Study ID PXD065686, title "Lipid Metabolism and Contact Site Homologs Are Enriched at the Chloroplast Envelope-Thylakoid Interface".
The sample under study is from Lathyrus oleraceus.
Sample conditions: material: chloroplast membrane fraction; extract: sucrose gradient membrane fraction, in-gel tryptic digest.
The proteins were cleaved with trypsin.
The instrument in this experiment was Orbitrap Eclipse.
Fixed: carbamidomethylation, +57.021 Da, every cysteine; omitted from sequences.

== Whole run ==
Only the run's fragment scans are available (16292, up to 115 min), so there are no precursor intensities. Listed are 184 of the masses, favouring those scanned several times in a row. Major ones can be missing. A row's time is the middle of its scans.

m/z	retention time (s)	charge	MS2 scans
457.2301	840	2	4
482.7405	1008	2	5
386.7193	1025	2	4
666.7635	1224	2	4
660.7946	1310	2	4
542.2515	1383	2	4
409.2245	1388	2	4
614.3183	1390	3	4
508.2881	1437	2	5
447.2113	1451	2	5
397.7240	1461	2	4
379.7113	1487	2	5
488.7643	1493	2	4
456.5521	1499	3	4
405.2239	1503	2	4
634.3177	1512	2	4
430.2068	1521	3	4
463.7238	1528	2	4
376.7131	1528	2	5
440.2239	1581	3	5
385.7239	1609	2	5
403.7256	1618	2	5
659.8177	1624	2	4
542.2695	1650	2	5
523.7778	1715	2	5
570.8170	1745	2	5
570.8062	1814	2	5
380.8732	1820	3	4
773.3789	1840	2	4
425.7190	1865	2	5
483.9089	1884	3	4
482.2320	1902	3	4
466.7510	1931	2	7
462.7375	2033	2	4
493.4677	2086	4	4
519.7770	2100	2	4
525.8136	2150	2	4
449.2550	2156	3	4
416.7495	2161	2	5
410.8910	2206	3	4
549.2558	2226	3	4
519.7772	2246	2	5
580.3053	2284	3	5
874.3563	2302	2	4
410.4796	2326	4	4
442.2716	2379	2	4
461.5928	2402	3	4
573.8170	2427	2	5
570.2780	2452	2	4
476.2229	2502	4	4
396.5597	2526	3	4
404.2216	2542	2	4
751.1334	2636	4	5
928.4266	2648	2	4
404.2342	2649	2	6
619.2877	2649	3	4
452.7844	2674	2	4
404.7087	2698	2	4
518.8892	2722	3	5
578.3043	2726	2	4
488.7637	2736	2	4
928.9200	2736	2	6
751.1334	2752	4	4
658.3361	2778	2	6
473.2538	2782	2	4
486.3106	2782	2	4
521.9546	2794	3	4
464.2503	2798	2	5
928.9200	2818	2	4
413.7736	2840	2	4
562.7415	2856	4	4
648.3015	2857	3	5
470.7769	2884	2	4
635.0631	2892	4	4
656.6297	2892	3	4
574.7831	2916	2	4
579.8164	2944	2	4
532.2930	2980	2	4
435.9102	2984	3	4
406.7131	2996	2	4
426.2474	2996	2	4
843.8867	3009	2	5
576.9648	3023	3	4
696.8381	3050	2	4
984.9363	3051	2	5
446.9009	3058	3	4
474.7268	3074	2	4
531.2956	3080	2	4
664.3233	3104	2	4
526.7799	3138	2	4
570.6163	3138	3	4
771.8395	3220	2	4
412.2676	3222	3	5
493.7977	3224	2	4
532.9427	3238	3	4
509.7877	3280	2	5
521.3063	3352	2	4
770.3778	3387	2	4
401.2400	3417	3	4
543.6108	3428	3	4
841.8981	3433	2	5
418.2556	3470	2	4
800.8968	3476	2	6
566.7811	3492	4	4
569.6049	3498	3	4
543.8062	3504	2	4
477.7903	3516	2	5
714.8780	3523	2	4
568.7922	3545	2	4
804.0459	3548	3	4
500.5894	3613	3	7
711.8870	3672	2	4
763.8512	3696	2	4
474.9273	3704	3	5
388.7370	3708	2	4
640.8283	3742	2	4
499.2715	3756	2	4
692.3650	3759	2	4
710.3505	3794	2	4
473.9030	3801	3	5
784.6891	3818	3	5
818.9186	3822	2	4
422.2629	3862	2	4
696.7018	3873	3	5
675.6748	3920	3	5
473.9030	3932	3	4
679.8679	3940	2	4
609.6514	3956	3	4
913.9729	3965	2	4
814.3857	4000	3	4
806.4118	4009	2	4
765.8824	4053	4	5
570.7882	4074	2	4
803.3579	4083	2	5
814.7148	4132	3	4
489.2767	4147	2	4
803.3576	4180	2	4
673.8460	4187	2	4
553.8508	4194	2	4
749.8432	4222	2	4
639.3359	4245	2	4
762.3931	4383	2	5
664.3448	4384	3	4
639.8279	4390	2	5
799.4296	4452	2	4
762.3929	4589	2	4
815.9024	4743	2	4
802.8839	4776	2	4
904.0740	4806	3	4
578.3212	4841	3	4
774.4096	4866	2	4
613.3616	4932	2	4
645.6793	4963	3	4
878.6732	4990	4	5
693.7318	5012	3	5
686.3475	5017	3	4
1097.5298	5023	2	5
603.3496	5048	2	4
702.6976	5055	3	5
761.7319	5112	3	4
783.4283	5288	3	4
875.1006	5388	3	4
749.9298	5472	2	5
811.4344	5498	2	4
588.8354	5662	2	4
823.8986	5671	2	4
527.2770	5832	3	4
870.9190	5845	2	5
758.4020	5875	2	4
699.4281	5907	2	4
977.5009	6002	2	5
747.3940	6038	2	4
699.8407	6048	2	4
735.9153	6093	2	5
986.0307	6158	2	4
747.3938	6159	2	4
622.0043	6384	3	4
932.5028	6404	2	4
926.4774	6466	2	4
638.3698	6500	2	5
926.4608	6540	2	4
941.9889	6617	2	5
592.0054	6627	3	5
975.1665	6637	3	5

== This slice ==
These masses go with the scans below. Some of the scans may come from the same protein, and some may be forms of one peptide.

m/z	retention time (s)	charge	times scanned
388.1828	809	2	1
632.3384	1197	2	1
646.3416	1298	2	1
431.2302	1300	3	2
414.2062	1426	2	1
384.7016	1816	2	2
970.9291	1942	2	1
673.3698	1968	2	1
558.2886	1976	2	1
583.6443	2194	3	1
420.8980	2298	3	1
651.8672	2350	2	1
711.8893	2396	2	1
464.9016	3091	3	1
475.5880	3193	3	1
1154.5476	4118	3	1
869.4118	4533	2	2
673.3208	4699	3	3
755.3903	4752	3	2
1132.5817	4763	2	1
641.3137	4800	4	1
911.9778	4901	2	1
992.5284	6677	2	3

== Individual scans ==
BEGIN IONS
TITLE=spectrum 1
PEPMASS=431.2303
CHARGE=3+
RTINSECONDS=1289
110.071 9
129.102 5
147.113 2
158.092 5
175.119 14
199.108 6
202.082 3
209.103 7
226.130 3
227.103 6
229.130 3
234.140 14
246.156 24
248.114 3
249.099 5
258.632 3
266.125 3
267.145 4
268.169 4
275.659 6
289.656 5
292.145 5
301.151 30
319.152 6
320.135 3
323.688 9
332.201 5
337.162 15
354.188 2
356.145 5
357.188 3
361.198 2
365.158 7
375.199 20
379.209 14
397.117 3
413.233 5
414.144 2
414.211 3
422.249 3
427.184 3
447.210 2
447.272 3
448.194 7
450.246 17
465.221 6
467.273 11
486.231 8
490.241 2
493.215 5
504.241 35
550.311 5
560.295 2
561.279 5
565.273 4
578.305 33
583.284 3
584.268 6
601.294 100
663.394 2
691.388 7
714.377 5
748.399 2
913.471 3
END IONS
Fragment matches:
* 110.07 = imm(H)
* 158.09 = y1-NH3
* 175.12 = y1
* 199.11 = PE-CO internal
* 209.10 = HA internal
* 227.10 = PE internal
* 229.13 = y2-NH3
* 246.16 = y2
* 266.13 = QH internal
* 289.66 = b5++
* 292.15 = y5-H2O++
* 301.15 = y5++
* 337.16 = QHA internal
* 356.15 = PEE internal
* 357.19 = y3-H2O
* 361.20 = b3-H2O
* 375.20 = y3
* 379.21 = b3
* 422.25 = a4
* 427.18 = PEEA internal
* 450.25 = b4
* 465.22 = QHAQ internal
* 486.23 = y4-H2O
* 504.24 = y4
* 550.31 = a5
* 560.30 = b5-H2O
* 561.28 = b5-NH3
* 578.31 = b5
* 583.28 = y5-H2O
* 584.27 = y5-NH3
* 601.29 = y5
* 663.39 = a6
* 691.39 = b6
* 714.38 = y6
* 913.47 = y8
Top hit: LQHAQLPEEAR (prob. 99%)

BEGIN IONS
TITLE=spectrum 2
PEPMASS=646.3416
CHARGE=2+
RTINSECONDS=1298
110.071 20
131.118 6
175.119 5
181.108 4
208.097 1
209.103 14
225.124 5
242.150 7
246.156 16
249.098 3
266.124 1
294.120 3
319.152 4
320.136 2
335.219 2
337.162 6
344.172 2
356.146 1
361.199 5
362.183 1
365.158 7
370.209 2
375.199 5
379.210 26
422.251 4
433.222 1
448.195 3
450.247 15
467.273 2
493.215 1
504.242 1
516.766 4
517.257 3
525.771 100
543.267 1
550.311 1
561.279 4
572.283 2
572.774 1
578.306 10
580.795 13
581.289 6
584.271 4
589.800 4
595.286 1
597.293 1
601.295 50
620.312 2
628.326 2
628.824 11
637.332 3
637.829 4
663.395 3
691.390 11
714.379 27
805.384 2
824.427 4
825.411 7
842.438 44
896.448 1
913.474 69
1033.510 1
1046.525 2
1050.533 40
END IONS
Same neutral mass as scan 1, in a different charge state and at about the same time. Shared peaks include scan 1's b6, y1, y2, y3, y4, y5, y6 and y8.
Fragment matches:
* 110.07 = imm(H)
* 175.12 = y1
* 181.11 = HA-CO internal
* 209.10 = HA internal
* 225.12 = b2-NH3
* 242.15 = b2
* 246.16 = y2
* 266.12 = QH internal
* 337.16 = QHA internal
* 356.15 = PEE internal
* 361.20 = b3-H2O
* 362.18 = b3-NH3
* 375.20 = y3
* 379.21 = b3
* 422.25 = a4
* 433.22 = b4-NH3
* 450.25 = b4
* 504.24 = y4
* 516.77 = y9-H2O++
* 517.26 = y9-NH3++
* 525.77 = y9++
* 550.31 = a5
* 561.28 = b5-NH3
* 578.31 = b5
* 580.80 = y10-H2O++
* 581.29 = y10-NH3++
* 584.27 = y5-NH3
* 589.80 = y10++
* 601.30 = y5
* 637.33 = parent-H2O++
* 637.83 = parent-NH3++
* 663.40 = a6
* 691.39 = b6
* 714.38 = y6
* 824.43 = y7-H2O
* 825.41 = y7-NH3
* 842.44 = y7
* 896.45 = y8-NH3
* 913.47 = y8
* 1033.51 = y9-NH3
* 1046.53 = b9
* 1050.53 = y9
Top hit: LQHAQLPEEAR (prob. 99%)

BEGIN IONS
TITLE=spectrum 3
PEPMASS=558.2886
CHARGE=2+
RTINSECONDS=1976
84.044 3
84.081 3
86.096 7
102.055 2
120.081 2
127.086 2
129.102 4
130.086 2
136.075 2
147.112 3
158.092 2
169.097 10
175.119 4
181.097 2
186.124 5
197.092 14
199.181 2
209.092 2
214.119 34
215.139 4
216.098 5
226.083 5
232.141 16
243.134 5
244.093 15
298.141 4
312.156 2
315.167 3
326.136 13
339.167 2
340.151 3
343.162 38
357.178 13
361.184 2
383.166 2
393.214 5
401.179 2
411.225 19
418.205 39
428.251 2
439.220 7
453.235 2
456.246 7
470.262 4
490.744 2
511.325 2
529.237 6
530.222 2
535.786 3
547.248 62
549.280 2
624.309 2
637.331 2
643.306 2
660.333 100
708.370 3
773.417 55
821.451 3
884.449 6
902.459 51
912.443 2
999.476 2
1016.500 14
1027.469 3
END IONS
Fragment matches:
* 84.04 = imm(E-H2O)
* 86.10 = imm(L/I)
* 102.06 = imm(E)
* 158.09 = y1-NH3
* 175.12 = y1
* 186.12 = a2
* 197.09 = b2-NH3
* 214.12 = b2
* 215.14 = EL-CO internal
* 216.10 = NE-CO internal
* 226.08 = NE-H2O internal
* 232.14 = y2
* 243.13 = EL internal
* 244.09 = NE internal
* 315.17 = a3
* 326.14 = b3-NH3
* 339.17 = NEL-H2O internal
* 343.16 = b3
* 357.18 = NEL internal
* 361.18 = y3
* 401.18 = y4-NH3
* 418.21 = y4
* 428.25 = a4
* 439.22 = b4-NH3
* 456.25 = b4
* 470.26 = NELL internal
* 529.24 = y5-H2O
* 530.22 = y5-NH3
* 547.25 = y5
* 549.28 = parent-H2O++
* 643.31 = y6-NH3
* 660.33 = y6
* 773.42 = y7
* 902.46 = y8
* 999.48 = y9-NH3
* 1016.50 = y9
Top hit: VNELLEGEGR (prob. 99%)

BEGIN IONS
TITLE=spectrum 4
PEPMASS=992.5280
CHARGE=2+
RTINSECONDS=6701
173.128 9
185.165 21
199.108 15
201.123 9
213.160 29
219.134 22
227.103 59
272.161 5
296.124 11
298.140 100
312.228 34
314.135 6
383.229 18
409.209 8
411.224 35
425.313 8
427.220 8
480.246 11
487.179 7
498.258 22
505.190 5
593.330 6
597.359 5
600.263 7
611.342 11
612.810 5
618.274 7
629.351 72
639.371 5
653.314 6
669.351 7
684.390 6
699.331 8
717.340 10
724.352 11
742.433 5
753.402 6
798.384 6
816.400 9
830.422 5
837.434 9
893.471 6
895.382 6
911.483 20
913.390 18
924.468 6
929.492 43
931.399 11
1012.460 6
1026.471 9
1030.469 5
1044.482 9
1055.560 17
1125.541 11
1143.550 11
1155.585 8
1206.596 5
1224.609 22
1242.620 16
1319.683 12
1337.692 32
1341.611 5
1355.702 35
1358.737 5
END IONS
Fragment matches:
* 185.17 = a2
* 199.11 = TP internal
* 201.12 = y2-H2O
* 213.16 = b2
* 219.13 = y2
* 227.10 = PE internal
* 272.16 = ALS internal
* 296.12 = PES-H2O internal
* 298.14 = PEA internal
* 312.23 = b3
* 314.14 = PES internal
* 411.22 = LPEA internal
* 425.31 = b4
* 427.22 = PESL internal
* 498.26 = PEALS internal
* 597.36 = b6
* 611.34 = y6-H2O
* 629.35 = y6
* 653.31 = PESLPE internal
* 684.39 = b7
* 742.43 = y7
* 911.48 = b10-H2O
* 929.49 = b10
* 1055.56 = y10
* 1155.59 = b12
* 1224.61 = b13-H2O
* 1242.62 = b13
* 1337.69 = b14-H2O
* 1355.70 = b14
Top hit: VIVLN(deam)GSSGTPESLPEALSI (prob. 95%)

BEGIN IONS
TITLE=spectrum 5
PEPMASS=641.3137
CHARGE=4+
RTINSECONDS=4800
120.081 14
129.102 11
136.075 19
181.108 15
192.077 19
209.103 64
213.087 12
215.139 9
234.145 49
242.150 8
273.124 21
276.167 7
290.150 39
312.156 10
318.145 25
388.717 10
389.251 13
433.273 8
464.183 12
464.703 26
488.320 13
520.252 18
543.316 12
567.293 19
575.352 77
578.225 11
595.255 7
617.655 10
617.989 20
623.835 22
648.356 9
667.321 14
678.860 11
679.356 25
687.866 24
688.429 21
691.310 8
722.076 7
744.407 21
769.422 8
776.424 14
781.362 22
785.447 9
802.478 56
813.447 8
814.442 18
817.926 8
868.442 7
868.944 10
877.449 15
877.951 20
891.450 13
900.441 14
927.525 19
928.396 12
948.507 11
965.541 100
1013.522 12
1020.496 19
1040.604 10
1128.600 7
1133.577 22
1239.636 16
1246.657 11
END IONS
Fragment matches:
* 120.08 = imm(F)
* 129.10 = y1-H2O
* 181.11 = a2
* 209.10 = b2
* 234.15 = y2
* 312.16 = PDV internal
* 388.72 = y7++
* 464.70 = b8++
* 520.25 = b5
* 567.29 = y10++
* 623.84 = y11++
* 667.32 = b6
* 678.86 = y12-H2O++
* 679.36 = y12-NH3++
* 687.87 = y12++
* 744.41 = y13++
* 776.42 = y7
* 781.36 = b7
* 817.93 = y14++
* 891.45 = y8
* 928.40 = b8
* 1020.50 = y9
* 1133.58 = y10
* 1246.66 = y11
Top hit: AHPDVFNM(ox)M(ox)LQILEDGRLTDSK (prob. 99%)

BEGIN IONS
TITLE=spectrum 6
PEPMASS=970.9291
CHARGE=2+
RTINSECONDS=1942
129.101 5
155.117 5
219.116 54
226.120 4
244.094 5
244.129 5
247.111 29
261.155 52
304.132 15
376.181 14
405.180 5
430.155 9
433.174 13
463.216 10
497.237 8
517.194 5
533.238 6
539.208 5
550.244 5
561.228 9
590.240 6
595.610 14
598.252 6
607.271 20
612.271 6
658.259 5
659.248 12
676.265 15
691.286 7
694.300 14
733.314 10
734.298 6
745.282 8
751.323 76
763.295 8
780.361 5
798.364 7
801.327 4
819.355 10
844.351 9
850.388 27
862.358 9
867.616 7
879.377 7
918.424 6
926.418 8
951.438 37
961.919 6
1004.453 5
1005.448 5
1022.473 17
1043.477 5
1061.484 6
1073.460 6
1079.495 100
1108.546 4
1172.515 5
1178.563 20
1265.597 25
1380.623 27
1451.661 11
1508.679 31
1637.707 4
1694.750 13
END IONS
Fragment matches:
* 129.10 = y1-H2O
* 219.12 = a2
* 244.09 = GEG internal
* 244.13 = y2-NH3
* 247.11 = b2
* 261.16 = y2
* 304.13 = b3
* 376.18 = y3
* 405.18 = a4
* 433.17 = b4
* 463.22 = y4
* 497.24 = b6-CH4SO
* 533.24 = a6
* 550.24 = y5
* 561.23 = b6
* 590.24 = y6-NH3
* 607.27 = y6
* 676.27 = b7
* 694.30 = y7
* 733.31 = y8-H2O
* 734.30 = y8-NH3
* 745.28 = b8-H2O
* 751.32 = y8
* 763.30 = b8
* 798.36 = b9-CH4SO
* 844.35 = b9-H2O
* 850.39 = y9
* 862.36 = b9
* 926.42 = b11-CH4SO
* 951.44 = y10
* 961.92 = parent-H2O++
* 1004.45 = y11-H2O
* 1005.45 = y11-NH3
* 1022.47 = y11
* 1061.48 = y12-H2O
* 1073.46 = b12-H2O
* 1079.50 = y12
* 1172.52 = b13-H2O
* 1178.56 = y13
* 1265.60 = y14
* 1380.62 = y15
* 1451.66 = y16
* 1508.68 = y17
* 1637.71 = y18
* 1694.75 = y19
Top hit: M(ox)VGEGADSVGATVGSGSSN(deam)NK (prob. 98%)

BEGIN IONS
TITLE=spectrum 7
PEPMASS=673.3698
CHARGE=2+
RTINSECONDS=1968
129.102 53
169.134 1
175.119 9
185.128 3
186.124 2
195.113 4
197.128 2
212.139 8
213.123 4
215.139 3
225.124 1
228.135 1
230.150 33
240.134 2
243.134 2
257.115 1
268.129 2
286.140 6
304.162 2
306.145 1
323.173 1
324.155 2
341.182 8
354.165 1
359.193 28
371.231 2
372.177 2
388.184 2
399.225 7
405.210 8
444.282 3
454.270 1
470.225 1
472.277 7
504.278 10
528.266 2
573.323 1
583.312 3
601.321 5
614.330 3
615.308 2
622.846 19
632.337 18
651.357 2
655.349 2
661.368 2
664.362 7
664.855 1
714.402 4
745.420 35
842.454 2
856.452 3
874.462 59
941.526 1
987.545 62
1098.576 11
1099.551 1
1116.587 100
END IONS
Fragment matches:
* 175.12 = y1
* 212.14 = b2-H2O
* 213.12 = b2-NH3
* 215.14 = EI-CO internal
* 225.12 = EI-H2O internal
* 228.14 = QV internal
* 230.15 = b2
* 243.13 = EI internal
* 304.16 = y2
* 341.18 = b3-H2O
* 354.17 = EIE-H2O internal
* 359.19 = b3
* 371.23 = KEI internal
* 372.18 = EIE internal
* 388.18 = y3-NH3
* 405.21 = y3
* 444.28 = a4
* 454.27 = b4-H2O
* 472.28 = b4
* 504.28 = y4
* 573.32 = a5
* 583.31 = b5-H2O
* 601.32 = b5
* 614.33 = y5-H2O
* 615.31 = y5-NH3
* 622.85 = y10++
* 632.34 = y5
* 664.36 = parent-H2O++
* 664.86 = parent-NH3++
* 714.40 = b6
* 745.42 = y6
* 842.45 = b7
* 856.45 = y7-H2O
* 874.46 = y7
* 941.53 = b8
* 987.55 = y8
* 1098.58 = y9-H2O
* 1116.59 = y9
Top hit: TKEIELQVTER (prob. 99%)

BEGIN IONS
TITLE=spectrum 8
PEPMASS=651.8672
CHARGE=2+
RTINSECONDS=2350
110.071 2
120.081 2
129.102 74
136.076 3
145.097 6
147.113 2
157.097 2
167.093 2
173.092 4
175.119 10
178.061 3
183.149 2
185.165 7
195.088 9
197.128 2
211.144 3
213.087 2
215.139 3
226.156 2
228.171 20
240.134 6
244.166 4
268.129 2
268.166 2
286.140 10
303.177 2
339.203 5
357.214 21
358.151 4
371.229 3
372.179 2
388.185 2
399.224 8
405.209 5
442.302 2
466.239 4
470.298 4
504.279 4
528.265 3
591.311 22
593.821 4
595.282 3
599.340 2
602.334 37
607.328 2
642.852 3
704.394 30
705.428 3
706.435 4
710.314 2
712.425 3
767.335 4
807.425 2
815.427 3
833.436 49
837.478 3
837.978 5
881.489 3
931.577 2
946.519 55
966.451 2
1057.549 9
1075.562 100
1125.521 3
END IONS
Fragment matches:
* 175.12 = y1
* 211.14 = b2-NH3
* 228.17 = b2
* 339.20 = b3-H2O
* 357.21 = b3
* 371.23 = KEI internal
* 372.18 = EIE internal
* 388.19 = y3-NH3
* 405.21 = y3
* 442.30 = a4
* 470.30 = b4
* 504.28 = y4
* 591.31 = y5
* 593.82 = y10-NH3++
* 599.34 = b5
* 602.33 = y10++
* 704.39 = y6
* 712.43 = b6
* 815.43 = y7-H2O
* 833.44 = y7
* 946.52 = y8
* 1057.55 = y9-H2O
* 1075.56 = y9
Top hit: VKEIELSVTER (prob. 99%)

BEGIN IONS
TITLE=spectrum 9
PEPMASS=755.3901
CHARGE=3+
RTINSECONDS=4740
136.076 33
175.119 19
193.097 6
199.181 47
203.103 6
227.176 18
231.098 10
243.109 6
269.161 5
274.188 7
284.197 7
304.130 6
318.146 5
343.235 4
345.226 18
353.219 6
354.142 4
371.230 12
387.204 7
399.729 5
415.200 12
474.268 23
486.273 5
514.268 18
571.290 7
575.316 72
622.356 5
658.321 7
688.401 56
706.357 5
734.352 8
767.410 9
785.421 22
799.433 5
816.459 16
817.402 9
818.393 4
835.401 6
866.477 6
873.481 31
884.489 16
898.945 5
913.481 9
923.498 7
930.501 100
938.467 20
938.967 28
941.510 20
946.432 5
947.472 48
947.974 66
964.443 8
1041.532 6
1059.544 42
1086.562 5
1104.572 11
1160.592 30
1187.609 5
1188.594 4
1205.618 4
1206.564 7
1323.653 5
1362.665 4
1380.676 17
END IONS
Fragment matches:
* 136.08 = imm(Y)
* 175.12 = y1
* 199.18 = a2
* 203.10 = TE-CO internal
* 227.18 = b2
* 231.10 = TE internal
* 243.11 = GGQ internal
* 274.19 = y2
* 284.20 = b3
* 318.15 = PGY internal
* 343.24 = a4
* 345.23 = y3
* 353.22 = b4-H2O
* 371.23 = b4
* 399.73 = y7-H2O++
* 415.20 = PPGY internal
* 474.27 = y4
* 514.27 = PPGYV internal
* 571.29 = PPGYVG internal
* 575.32 = y5
* 622.36 = b7
* 688.40 = y6
* 767.41 = b8-H2O
* 785.42 = b8
* 799.43 = y7-NH3
* 816.46 = y7
* 866.48 = b9-H2O
* 873.48 = y8
* 884.49 = b9
* 898.95 = y17++
* 913.48 = y9-NH3
* 923.50 = b10-H2O
* 930.50 = y9
* 938.47 = y18-H2O++
* 938.97 = y18-NH3++
* 941.51 = b10
* 947.47 = y18++
* 947.97 = y18++ isotope
* 1041.53 = y10-H2O
* 1059.54 = y10
* 1086.56 = b11-H2O
* 1104.57 = b11
* 1160.59 = y11
* 1187.61 = b12-H2O
* 1205.62 = b12
* 1323.65 = y12
* 1362.67 = y13-H2O
* 1380.68 = y13
Top hit: LIGSPPGYVGYTEGGQLTEAVR (prob. 99%)

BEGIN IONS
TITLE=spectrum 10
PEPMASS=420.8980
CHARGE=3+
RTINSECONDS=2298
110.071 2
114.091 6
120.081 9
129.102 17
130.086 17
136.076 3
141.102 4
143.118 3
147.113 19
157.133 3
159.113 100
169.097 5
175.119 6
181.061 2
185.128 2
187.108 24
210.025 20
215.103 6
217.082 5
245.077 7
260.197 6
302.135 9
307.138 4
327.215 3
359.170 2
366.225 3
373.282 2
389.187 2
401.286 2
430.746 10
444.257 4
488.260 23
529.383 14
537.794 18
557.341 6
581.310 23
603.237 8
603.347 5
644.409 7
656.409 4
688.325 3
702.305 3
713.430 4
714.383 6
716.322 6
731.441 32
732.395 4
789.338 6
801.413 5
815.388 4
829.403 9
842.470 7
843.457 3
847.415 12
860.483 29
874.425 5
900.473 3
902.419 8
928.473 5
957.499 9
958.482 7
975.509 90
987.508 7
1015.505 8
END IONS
Fragment matches:
* 129.10 = y1-H2O
* 130.09 = y1-NH3
* 147.11 = y1
* 159.11 = a2
* 169.10 = b2-H2O
* 187.11 = b2
* 215.10 = VD internal
* 217.08 = ES internal
* 245.08 = DE internal
* 260.20 = y2
* 302.14 = SVD internal
* 359.17 = SDR internal
* 366.23 = y6++
* 373.28 = y3
* 430.75 = y7++
* 488.26 = y8++
* 529.38 = y4
* 537.79 = y9++
* 581.31 = y10++
* 644.41 = y5
* 713.43 = y6-H2O
* 731.44 = y6
* 842.47 = y7-H2O
* 843.46 = y7-NH3
* 860.48 = y7
* 957.50 = y8-H2O
* 958.48 = y8-NH3
* 975.51 = y8
Top hit: VSVDESDRLLK (prob. 85%); else VSVDESDRLIK (prob. 15%)
I/L variants: identical fragment masses.

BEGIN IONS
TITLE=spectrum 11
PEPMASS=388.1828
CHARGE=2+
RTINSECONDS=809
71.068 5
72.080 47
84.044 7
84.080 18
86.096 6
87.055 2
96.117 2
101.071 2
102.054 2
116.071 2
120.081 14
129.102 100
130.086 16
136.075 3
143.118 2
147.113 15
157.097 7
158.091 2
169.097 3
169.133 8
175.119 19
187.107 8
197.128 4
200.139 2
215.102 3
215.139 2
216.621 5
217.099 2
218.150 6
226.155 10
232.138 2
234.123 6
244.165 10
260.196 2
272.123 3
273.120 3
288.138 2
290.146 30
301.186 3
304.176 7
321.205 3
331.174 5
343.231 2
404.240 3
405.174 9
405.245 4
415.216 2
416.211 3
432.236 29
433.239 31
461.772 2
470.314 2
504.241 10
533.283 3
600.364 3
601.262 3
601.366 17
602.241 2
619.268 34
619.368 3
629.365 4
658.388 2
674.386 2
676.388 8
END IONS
Fragment matches:
* 72.08 = imm(V)
* 129.10 = a2
* 157.10 = b2
* 158.09 = y1-NH3
* 175.12 = y1
* 187.11 = VD-CO internal
* 215.10 = VD internal
* 272.12 = b3
* 273.12 = y2-NH3
* 290.15 = y2
* 405.17 = y3
* 504.24 = y4
* 601.26 = y5-H2O
* 602.24 = y5-NH3
* 619.27 = y5
Top hit: GVDVDDR (prob. 99%)

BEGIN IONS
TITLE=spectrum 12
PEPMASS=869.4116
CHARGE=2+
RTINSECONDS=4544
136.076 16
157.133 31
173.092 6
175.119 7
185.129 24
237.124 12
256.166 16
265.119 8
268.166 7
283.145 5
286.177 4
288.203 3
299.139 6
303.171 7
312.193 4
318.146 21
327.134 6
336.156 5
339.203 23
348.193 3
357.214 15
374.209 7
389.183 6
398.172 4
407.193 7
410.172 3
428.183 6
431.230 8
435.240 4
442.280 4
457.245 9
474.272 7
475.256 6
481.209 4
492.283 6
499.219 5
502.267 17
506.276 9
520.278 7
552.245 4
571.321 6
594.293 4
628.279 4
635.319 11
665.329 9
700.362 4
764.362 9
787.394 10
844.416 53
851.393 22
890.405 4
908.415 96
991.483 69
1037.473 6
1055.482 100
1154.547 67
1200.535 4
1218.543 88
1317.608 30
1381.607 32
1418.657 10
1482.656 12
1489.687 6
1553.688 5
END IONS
Fragment matches:
* 136.08 = imm(Y)
* 157.13 = a2
* 173.09 = AT internal
* 175.12 = y1
* 185.13 = b2
* 237.12 = TY-CO internal
* 256.17 = b3
* 265.12 = TY internal
* 268.17 = LAT-H2O internal
* 286.18 = LAT internal
* 288.20 = y2
* 299.14 = YY-CO internal
* 318.15 = ATY-H2O internal
* 327.13 = YY internal
* 336.16 = ATY internal
* 339.20 = b4-H2O
* 357.21 = b4
* 410.17 = TYY-H2O internal
* 428.18 = TYY internal
* 435.24 = y3
* 442.28 = y4-CH4SO
* 492.28 = a5
* 499.22 = ATYY internal
* 502.27 = b5-H2O
* 506.28 = y4
* 520.28 = b5
* 571.32 = y5-CH4SO
* 635.32 = y5
* 665.33 = b6-H2O
* 700.36 = y6-CH4SO
* 764.36 = y6
* 787.39 = y7-CH4SO
* 844.42 = y8-CH4SO
* 851.39 = y7
* 890.41 = y8-H2O
* 908.42 = y8
* 991.48 = y9-CH4SO
* 1037.47 = y9-H2O
* 1055.48 = y9
* 1154.55 = y10-CH4SO
* 1200.54 = y10-H2O
* 1218.54 = y10
* 1317.61 = y11-CH4SO
* 1381.61 = y11
* 1418.66 = y12-CH4SO
* 1482.66 = y12
* 1553.69 = y13
Top hit: ALATYYFGSEEAM(ox)IR (prob. 99%)

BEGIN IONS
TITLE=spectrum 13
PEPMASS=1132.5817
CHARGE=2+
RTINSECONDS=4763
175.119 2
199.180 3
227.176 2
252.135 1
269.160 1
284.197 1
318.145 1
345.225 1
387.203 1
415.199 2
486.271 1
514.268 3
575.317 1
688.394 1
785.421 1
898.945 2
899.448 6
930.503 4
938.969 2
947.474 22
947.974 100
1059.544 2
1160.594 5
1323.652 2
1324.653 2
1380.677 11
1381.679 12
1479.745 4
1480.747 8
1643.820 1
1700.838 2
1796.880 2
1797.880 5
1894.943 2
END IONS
Same neutral mass as scan 9, at another charge and at about the same time. Recurring here: scan 9's y6, y9, y10, y11, y12, y13, y17++ and y18++.
Fragment matches:
* 175.12 = y1
* 199.18 = a2
* 227.18 = b2
* 252.14 = PPG internal
* 284.20 = b3
* 318.15 = PGY internal
* 345.23 = y3
* 415.20 = PPGY internal
* 514.27 = PPGYV internal
* 575.32 = y5
* 688.39 = y6
* 785.42 = b8
* 898.95 = y17++
* 930.50 = y9
* 938.97 = y18-NH3++
* 947.47 = y18++
* 1059.54 = y10
* 1160.59 = y11
* 1323.65 = y12
* 1324.65 = y12 isotope
* 1380.68 = y13
* 1381.68 = y13 isotope
* 1479.75 = y14
* 1796.88 = y17
Top hit: LIGSPPGYVGYTEGGQLTEAVR (prob. 99%)

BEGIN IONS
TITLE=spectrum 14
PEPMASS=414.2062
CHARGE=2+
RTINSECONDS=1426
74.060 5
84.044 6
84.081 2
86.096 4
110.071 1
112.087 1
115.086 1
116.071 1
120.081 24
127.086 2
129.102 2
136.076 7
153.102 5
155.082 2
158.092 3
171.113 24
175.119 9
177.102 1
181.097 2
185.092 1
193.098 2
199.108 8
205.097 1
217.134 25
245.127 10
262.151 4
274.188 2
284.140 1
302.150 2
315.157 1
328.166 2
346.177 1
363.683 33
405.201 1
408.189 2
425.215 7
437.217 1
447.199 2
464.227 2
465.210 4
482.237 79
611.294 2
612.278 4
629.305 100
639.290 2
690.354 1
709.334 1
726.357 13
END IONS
Fragment matches:
* 74.06 = a1
* 112.09 = imm(R-NH3)
* 120.08 = imm(F)
* 136.08 = imm(Y)
* 158.09 = y1-NH3
* 171.11 = a2
* 175.12 = y1
* 177.10 = FG-CO internal
* 181.10 = b2-H2O
* 199.11 = b2
* 205.10 = FG internal
* 245.13 = y2-NH3
* 262.15 = y2
* 302.15 = PFG internal
* 315.16 = y5++
* 328.17 = b3-H2O
* 346.18 = b3
* 363.68 = y6++
* 405.20 = parent-H2O++
* 408.19 = y3-NH3
* 425.22 = y3
* 464.23 = y4-H2O
* 465.21 = y4-NH3
* 482.24 = y4
* 611.29 = y5-H2O
* 612.28 = y5-NH3
* 629.31 = y5
* 709.33 = y6-NH3
* 726.36 = y6
Top hit: TPFGYSR (prob. 99%)

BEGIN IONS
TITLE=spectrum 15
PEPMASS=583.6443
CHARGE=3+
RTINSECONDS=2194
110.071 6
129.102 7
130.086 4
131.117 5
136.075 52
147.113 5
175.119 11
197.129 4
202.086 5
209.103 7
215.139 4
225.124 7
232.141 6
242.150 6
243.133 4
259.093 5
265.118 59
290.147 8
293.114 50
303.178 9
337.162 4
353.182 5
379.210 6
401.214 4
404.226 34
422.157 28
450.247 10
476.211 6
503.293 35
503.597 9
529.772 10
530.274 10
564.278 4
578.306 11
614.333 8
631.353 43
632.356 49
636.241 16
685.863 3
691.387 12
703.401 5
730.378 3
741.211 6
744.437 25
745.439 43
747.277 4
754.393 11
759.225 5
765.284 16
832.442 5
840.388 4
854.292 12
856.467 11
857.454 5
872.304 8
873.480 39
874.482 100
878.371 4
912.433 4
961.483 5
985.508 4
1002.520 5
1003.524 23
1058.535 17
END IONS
Fragment matches:
* 110.07 = imm(H)
* 129.10 = y1-H2O
* 130.09 = y1-NH3
* 147.11 = y1
* 225.12 = b2-NH3
* 242.15 = b2
* 379.21 = b3
* 450.25 = b4
* 529.77 = y9++
* 530.27 = y9++ isotope
* 578.31 = b5
* 614.33 = b11-H2O++
* 632.36 = y5
* 685.86 = y12++
* 691.39 = b6
* 703.40 = y6
* 754.39 = y13++
* 832.44 = y7
* 961.48 = y8
* 1058.54 = y9
Top hit: LQHAQLPEEAKELDK (prob. 99%)

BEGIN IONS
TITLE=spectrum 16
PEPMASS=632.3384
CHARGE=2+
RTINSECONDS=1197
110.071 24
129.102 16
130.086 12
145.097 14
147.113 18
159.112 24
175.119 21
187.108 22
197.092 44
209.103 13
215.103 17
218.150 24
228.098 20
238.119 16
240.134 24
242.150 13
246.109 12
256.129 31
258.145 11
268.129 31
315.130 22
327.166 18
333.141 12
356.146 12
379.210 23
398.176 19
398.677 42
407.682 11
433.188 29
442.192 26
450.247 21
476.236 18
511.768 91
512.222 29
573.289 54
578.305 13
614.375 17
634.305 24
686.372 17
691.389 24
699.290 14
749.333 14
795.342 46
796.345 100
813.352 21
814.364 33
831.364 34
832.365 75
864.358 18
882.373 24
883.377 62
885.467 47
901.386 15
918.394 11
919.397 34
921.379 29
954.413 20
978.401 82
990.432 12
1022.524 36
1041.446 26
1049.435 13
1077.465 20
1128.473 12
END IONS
Relative to scan 15, this peptide measures about 485.25 Da lighter. The peaks in common include scan 15's b2, b3, b4, b5, b6 and y1. Moved by the same mass, divided by the ion's charge: scan 15's y6 to 218.15 (y2 here), y8 to 476.24 (y4 here), y9 to 573.29 (y5 here), y13++ to 511.77 (y9++ here).
Fragment matches:
* 110.07 = imm(H)
* 129.10 = y1-H2O
* 130.09 = y1-NH3
* 147.11 = y1
* 218.15 = y2
* 242.15 = b2
* 356.15 = PEE internal
* 379.21 = b3
* 450.25 = b4
* 476.24 = y4
* 511.77 = y9++
* 573.29 = y5
* 578.31 = b5
* 686.37 = y6
* 691.39 = b6
* 885.47 = y8
* 1022.52 = y9
Top hit: LQHAQLPEEAK (prob. 99%)

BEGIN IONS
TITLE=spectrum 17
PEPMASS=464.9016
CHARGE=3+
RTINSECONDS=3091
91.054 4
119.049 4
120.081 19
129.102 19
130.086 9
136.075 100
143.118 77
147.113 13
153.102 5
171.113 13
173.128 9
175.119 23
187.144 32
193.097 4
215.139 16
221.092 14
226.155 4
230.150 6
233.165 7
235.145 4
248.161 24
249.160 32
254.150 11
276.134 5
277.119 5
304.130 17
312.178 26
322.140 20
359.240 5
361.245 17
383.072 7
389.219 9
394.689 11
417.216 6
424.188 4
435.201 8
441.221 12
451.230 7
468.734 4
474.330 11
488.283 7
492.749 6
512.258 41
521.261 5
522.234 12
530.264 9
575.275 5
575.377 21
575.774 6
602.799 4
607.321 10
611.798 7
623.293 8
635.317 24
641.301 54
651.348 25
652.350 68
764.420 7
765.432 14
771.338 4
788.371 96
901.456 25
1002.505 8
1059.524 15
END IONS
Fragment matches:
* 120.08 = imm(F)
* 136.08 = imm(Y)
* 143.12 = a2
* 153.10 = b2-H2O
* 171.11 = b2
* 175.12 = y1
* 187.14 = TL-CO internal
* 193.10 = YG-CO internal
* 215.14 = TL internal
* 221.09 = YG internal
* 277.12 = FE internal
* 304.13 = YGT-H2O internal
* 312.18 = y2
* 322.14 = YGT internal
* 394.69 = y6++
* 441.22 = y3
* 451.23 = y7++
* 492.75 = y8-H2O++
* 512.26 = y4
* 521.26 = y9-H2O++
* 530.26 = y9++
* 611.80 = y10++
* 623.29 = y5-H2O
* 641.30 = y5
* 771.34 = y6-NH3
* 788.37 = y6
* 901.46 = y7
* 1002.51 = y8
* 1059.52 = y9
Top hit: AVYGTLFEAEHR (prob. 99%)
Further peaks fit a co-eluting peptide: RYDSIKGDGSSITLLTK [z=4] - y1 147.11, y2 248.16, y3 361.25, b3 435.20, y4 474.33, b4 522.23, y5 575.38, b5 635.32

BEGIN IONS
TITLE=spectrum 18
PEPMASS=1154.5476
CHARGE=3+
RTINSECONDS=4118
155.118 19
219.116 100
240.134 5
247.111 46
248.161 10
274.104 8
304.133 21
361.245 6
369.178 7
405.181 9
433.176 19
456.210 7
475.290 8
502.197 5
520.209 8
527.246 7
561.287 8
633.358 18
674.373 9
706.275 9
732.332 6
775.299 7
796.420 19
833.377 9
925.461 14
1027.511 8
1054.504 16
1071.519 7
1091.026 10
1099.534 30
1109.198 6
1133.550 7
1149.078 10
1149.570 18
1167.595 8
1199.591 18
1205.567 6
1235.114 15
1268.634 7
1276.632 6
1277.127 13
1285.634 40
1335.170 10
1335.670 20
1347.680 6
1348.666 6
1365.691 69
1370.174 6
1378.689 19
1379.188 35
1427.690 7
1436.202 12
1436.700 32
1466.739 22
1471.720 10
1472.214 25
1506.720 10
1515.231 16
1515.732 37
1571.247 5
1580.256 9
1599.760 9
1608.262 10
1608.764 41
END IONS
Fragment matches:
* 219.12 = a2
* 240.13 = b3-CH4SO
* 247.11 = b2
* 248.16 = y2
* 274.10 = GES internal
* 304.13 = b3
* 361.25 = y3
* 369.18 = b4-CH4SO
* 405.18 = a4
* 433.18 = b4
* 456.21 = b5-CH4SO
* 475.29 = y4
* 502.20 = b5-H2O
* 520.21 = b5
* 527.25 = b6-CH4SO
* 633.36 = y6
* 706.28 = b7
* 775.30 = b8-H2O
* 796.42 = y7
* 925.46 = y8
* 1027.51 = y19++
* 1054.50 = y9
* 1091.03 = y21-NH3++
* 1099.53 = y21++
* 1149.08 = y22++
* 1149.57 = y10-H2O
* 1167.60 = y10
* 1199.59 = y23++
* 1235.11 = y24++
* 1268.63 = y11
* 1276.63 = y25-H2O++
* 1277.13 = y25-NH3++
* 1285.63 = y25++
* 1335.17 = y26++
* 1335.67 = y26++ isotope
* 1347.68 = y12-H2O
* 1348.67 = y12-NH3
* 1365.69 = y12
* 1370.17 = y27-NH3++
* 1378.69 = y27++
* 1379.19 = y27++ isotope
* 1427.69 = y28-NH3++
* 1436.20 = y28++
* 1436.70 = y28++ isotope
* 1466.74 = y13
* 1471.72 = y29++
* 1472.21 = y29++ isotope
* 1506.72 = y30-NH3++
* 1515.23 = y30++
* 1515.73 = y30++ isotope
* 1571.25 = y31-NH3++
* 1599.76 = y32-NH3++
* 1608.26 = y32++
Top hit: M(ox)VGESADSVTATVGSGSSNNKTPTLEEYGTNLTK (prob. 99%)

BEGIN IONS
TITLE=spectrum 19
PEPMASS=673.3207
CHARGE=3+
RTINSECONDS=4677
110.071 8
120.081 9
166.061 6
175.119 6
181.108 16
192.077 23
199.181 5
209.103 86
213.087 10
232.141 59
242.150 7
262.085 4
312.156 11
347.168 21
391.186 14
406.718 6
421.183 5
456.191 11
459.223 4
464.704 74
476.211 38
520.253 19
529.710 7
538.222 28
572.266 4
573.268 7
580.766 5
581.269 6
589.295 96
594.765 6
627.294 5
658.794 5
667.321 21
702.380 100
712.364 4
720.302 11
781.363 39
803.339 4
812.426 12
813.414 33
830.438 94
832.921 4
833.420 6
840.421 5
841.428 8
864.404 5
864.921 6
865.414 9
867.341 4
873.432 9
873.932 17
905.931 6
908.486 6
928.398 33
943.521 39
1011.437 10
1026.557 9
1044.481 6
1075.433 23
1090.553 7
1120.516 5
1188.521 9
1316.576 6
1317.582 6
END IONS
Against scan 5, this peptide measures about 544.29 Da lighter. Recurring here: that scan's b2, b5, b6, b7, b8 and b8++. Moved by the same mass: that scan's y7 to 232.14 (y2 here), y8 to 347.17 (y3 here), y9 to 476.21 (y4 here), y10 to 589.30 (y5 here), y11 to 702.38 (y6 here).
Fragment matches:
* 110.07 = imm(H)
* 120.08 = imm(F)
* 175.12 = y1
* 181.11 = a2
* 209.10 = b2
* 213.09 = PD internal
* 232.14 = y2
* 242.15 = LQ internal
* 262.09 = NM(ox) internal
* 312.16 = PDV internal
* 347.17 = y3
* 391.19 = b7++
* 406.72 = y7-H2O++
* 421.18 = b4
* 456.19 = b8-NH3++
* 459.22 = PDVF internal
* 464.70 = b8++
* 476.21 = y4
* 520.25 = b5
* 529.71 = b9-NH3++
* 538.22 = b9++
* 572.27 = y5-NH3
* 573.27 = PDVFN internal
* 589.30 = y5
* 594.77 = b10++
* 658.79 = b11++
* 667.32 = b6
* 702.38 = y6
* 720.30 = PDVFNM(ox) internal
* 781.36 = b7
* 812.43 = y7-H2O
* 813.41 = y7-NH3
* 830.44 = y7
* 864.40 = b8-CH4SO
* 928.40 = b8
* 943.52 = y8
* 1011.44 = b9-CH4SO
* 1026.56 = y9-CH4SO
* 1075.43 = b9
* 1090.55 = y9
* 1188.52 = b10
* 1316.58 = b11
* 1317.58 = b11 isotope
Top hit: AHPDVFNM(ox)M(ox)LQILEDGR (prob. 99%)

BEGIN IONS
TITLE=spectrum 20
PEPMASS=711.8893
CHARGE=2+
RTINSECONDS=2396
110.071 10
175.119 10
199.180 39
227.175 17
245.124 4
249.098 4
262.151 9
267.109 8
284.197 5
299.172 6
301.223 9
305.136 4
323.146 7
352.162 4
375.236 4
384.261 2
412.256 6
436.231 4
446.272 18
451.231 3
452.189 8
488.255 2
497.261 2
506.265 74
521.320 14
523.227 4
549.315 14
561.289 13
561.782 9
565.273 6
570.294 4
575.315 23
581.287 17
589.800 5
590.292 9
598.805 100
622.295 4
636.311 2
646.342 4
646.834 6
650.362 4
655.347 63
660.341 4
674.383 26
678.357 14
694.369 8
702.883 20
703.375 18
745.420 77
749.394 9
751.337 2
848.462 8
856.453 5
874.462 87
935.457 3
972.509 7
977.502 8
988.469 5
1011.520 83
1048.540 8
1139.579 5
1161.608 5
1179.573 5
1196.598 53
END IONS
Fragment matches:
* 110.07 = imm(H)
* 175.12 = y1
* 199.18 = a2
* 227.18 = b2
* 245.12 = y2-NH3
* 249.10 = HE-H2O internal
* 262.15 = y2
* 267.11 = HE internal
* 284.20 = b3
* 299.17 = IGQ internal
* 323.15 = GQH internal
* 375.24 = y3
* 384.26 = a4
* 412.26 = b4
* 436.23 = IGQH internal
* 446.27 = y4
* 452.19 = GQHE internal
* 497.26 = y9-H2O++
* 506.27 = y9++
* 521.32 = a5
* 549.32 = b5
* 561.29 = y10-H2O++
* 561.78 = y10-NH3++
* 570.29 = y10++
* 575.32 = y5
* 589.80 = y11-H2O++
* 590.29 = y11-NH3++
* 598.81 = y11++
* 646.34 = y12-H2O++
* 646.83 = y12-NH3++
* 650.36 = a6
* 655.35 = y12++
* 660.34 = b6-H2O
* 674.38 = y6
* 678.36 = b6
* 702.88 = parent-H2O++
* 703.38 = parent-NH3++
* 745.42 = y7
* 749.39 = b7
* 848.46 = b8
* 856.45 = y8-H2O
* 874.46 = y8
* 977.50 = b9
* 1011.52 = y9
* 1048.54 = b10
* 1139.58 = y10
* 1179.57 = y11-NH3
* 1196.60 = y11
Top hit: IIGQHEAVEAISR (prob. 99%)

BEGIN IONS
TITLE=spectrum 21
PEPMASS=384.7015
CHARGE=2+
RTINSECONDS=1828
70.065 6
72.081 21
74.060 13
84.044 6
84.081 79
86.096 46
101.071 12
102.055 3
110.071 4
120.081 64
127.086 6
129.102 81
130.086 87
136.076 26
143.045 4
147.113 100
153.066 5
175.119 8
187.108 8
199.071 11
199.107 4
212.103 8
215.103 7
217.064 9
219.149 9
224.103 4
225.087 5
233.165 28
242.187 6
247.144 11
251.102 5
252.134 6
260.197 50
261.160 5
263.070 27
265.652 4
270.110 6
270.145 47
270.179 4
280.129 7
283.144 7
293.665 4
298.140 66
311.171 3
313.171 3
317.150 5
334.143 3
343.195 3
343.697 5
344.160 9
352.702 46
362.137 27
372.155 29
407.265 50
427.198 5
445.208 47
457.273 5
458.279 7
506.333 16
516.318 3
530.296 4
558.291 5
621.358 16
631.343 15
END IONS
Fragment matches: none
Top hit: not identified

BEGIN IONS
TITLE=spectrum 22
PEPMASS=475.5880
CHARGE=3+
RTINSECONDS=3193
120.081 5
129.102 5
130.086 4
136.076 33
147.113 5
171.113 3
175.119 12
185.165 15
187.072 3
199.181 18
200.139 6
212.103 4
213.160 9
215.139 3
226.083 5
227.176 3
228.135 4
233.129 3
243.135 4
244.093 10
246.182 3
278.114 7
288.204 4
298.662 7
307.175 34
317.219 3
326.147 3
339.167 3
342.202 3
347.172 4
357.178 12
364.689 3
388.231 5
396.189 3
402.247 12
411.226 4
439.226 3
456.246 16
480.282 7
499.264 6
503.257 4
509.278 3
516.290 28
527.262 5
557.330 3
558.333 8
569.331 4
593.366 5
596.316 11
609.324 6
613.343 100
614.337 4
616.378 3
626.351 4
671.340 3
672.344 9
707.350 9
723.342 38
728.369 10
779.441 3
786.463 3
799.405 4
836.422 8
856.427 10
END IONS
Fragment matches:
* 171.11 = LG internal
* 175.12 = y1
* 185.17 = a2
* 187.07 = AD internal
* 200.14 = NL-CO internal
* 212.10 = PN internal
* 213.16 = b2
* 215.14 = LE-CO internal
* 226.08 = EN-H2O internal
* 228.14 = NL internal
* 243.14 = LE internal
* 244.09 = EN internal
* 288.20 = y2
* 298.66 = y5-NH3++
* 307.18 = y5++
* 326.15 = PNN internal
* 339.17 = LEN-H2O internal
* 342.20 = b3
* 357.18 = LEN internal
* 364.69 = y6++
* 402.25 = y3
* 456.25 = b4
* 499.26 = y4-NH3
* 516.29 = y4
* 569.33 = b5
* 596.32 = y5-NH3
* 609.32 = b6-NH3
* 613.34 = y5
* 626.35 = b6
* 728.37 = y6
* 799.41 = y7
* 856.43 = y8
Top hit: VLENLGADPNNIR (prob. 99%)

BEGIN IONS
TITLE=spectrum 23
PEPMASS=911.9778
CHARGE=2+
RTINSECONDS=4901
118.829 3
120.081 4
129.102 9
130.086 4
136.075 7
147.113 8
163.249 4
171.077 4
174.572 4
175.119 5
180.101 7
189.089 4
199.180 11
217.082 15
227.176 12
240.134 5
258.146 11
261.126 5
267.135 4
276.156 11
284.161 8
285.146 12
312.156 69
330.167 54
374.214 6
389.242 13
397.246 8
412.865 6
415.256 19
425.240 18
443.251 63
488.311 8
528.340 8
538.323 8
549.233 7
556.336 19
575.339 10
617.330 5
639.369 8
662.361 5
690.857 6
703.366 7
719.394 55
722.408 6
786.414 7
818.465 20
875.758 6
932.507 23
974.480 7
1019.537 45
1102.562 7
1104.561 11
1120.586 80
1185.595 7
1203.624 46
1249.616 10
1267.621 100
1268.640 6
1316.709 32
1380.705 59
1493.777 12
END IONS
Fragment matches:
* 129.10 = y1-H2O
* 130.09 = y1-NH3
* 147.11 = y1
* 189.09 = a2
* 199.18 = LL-CO internal
* 217.08 = b2
* 227.18 = LL internal
* 258.15 = y2-H2O
* 261.13 = IM(ox) internal
* 276.16 = y2
* 312.16 = b3-H2O
* 330.17 = b3
* 374.21 = LIM(ox) internal
* 389.24 = y3
* 415.26 = a4
* 425.24 = b4-H2O
* 443.25 = b4
* 488.31 = y4
* 528.34 = a5
* 538.32 = b5-H2O
* 556.34 = b5
* 575.34 = y5
* 639.37 = b6-CH4SO
* 690.86 = y13++
* 703.37 = b6
* 719.39 = y7
* 786.41 = b7-H2O
* 818.47 = y8
* 932.51 = y9
* 1019.54 = y10
* 1104.56 = b10
* 1120.59 = y11
* 1203.62 = y12-CH4SO
* 1249.62 = y12-H2O
* 1267.62 = y12
* 1316.71 = y13-CH4SO
* 1380.71 = y13
Top hit: N(deam)TLLIM(ox)TSNVGSSVIEK (prob. 99%)

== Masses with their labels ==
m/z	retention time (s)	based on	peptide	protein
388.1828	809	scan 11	GVDVDDR	CYP97B1
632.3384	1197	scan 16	LQHAQLPEEAK	Chaperone protein ClpC, chloroplastic (P35100)
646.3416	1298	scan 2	LQHAQLPEEAR	a variant or close relative of Chaperone protein ClpC, chloroplastic (P35100)
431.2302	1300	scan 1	LQHAQLPEEAR	a variant or close relative of Chaperone protein ClpC, chloroplastic (P35100)
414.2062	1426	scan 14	TPFGYSR	Uncharacterized protein (A0A9D4ZRL5)
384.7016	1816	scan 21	unknown	-
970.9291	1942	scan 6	M(ox)VGEGADSVGATVGSGSSN(deam)NK	a variant or close relative of Chaperone protein ClpC, chloroplastic (P35100)
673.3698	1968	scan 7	TKEIELQVTER	Chaperone protein ClpC, chloroplastic (P35100)
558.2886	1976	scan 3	VNELLEGEGR	CYP97B1
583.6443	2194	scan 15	LQHAQLPEEAKELDK	Chaperone protein ClpC, chloroplastic (P35100)
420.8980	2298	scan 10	VSVDESDRLLK	a variant or close relative of Chaperone protein ClpC, chloroplastic (P35100)
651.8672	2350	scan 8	VKEIELSVTER	a variant or close relative of Chaperone protein ClpC, chloroplastic (P35100)
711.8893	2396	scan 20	IIGQHEAVEAISR	a variant or close relative of Chaperone protein ClpC, chloroplastic (P35100)
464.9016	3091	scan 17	AVYGTLFEAEHR	CYP97B1
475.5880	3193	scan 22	VLENLGADPNNIR	a variant or close relative of Chaperone protein ClpC, chloroplastic (P35100)
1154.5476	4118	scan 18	M(ox)VGESADSVTATVGSGSSNNKTPTLEEYGTNLTK	Chaperone protein ClpC, chloroplastic (P35100)
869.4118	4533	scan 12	ALATYYFGSEEAM(ox)IR	a variant or close relative of Chaperone protein ClpC, chloroplastic (P35100)
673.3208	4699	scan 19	AHPDVFNM(ox)M(ox)LQILEDGR	Chaperone protein ClpC, chloroplastic (P35100)
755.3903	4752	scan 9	LIGSPPGYVGYTEGGQLTEAVR	Chaperone protein ClpC, chloroplastic (P35100)
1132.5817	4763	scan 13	LIGSPPGYVGYTEGGQLTEAVR	Chaperone protein ClpC, chloroplastic (P35100)
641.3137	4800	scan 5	AHPDVFNM(ox)M(ox)LQILEDGRLTDSK	Chaperone protein ClpC, chloroplastic (P35100)
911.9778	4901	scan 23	N(deam)TLLIM(ox)TSNVGSSVIEK	Chaperone protein ClpC, chloroplastic (P35100)
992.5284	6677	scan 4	VIVLN(deam)GSSGTPESLPEALSI	Chaperone protein ClpC, chloroplastic (P35100)

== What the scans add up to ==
- Scans 1, 2, 4, 5, 6, 7, 8, 9, 10, 12, 13, 15, 16, 18, 19, 20, 22 and 23: 16 peptides of Chaperone protein ClpC, chloroplastic (P35100) or of its close relatives.
- Scans 3, 11 and 17: 3 peptides of Cytochrome P450 97B1, chloroplastic (CYP97B1, Q43078). These scans cover residues 206-215, 258-269 and 344-350 of its 552 residues.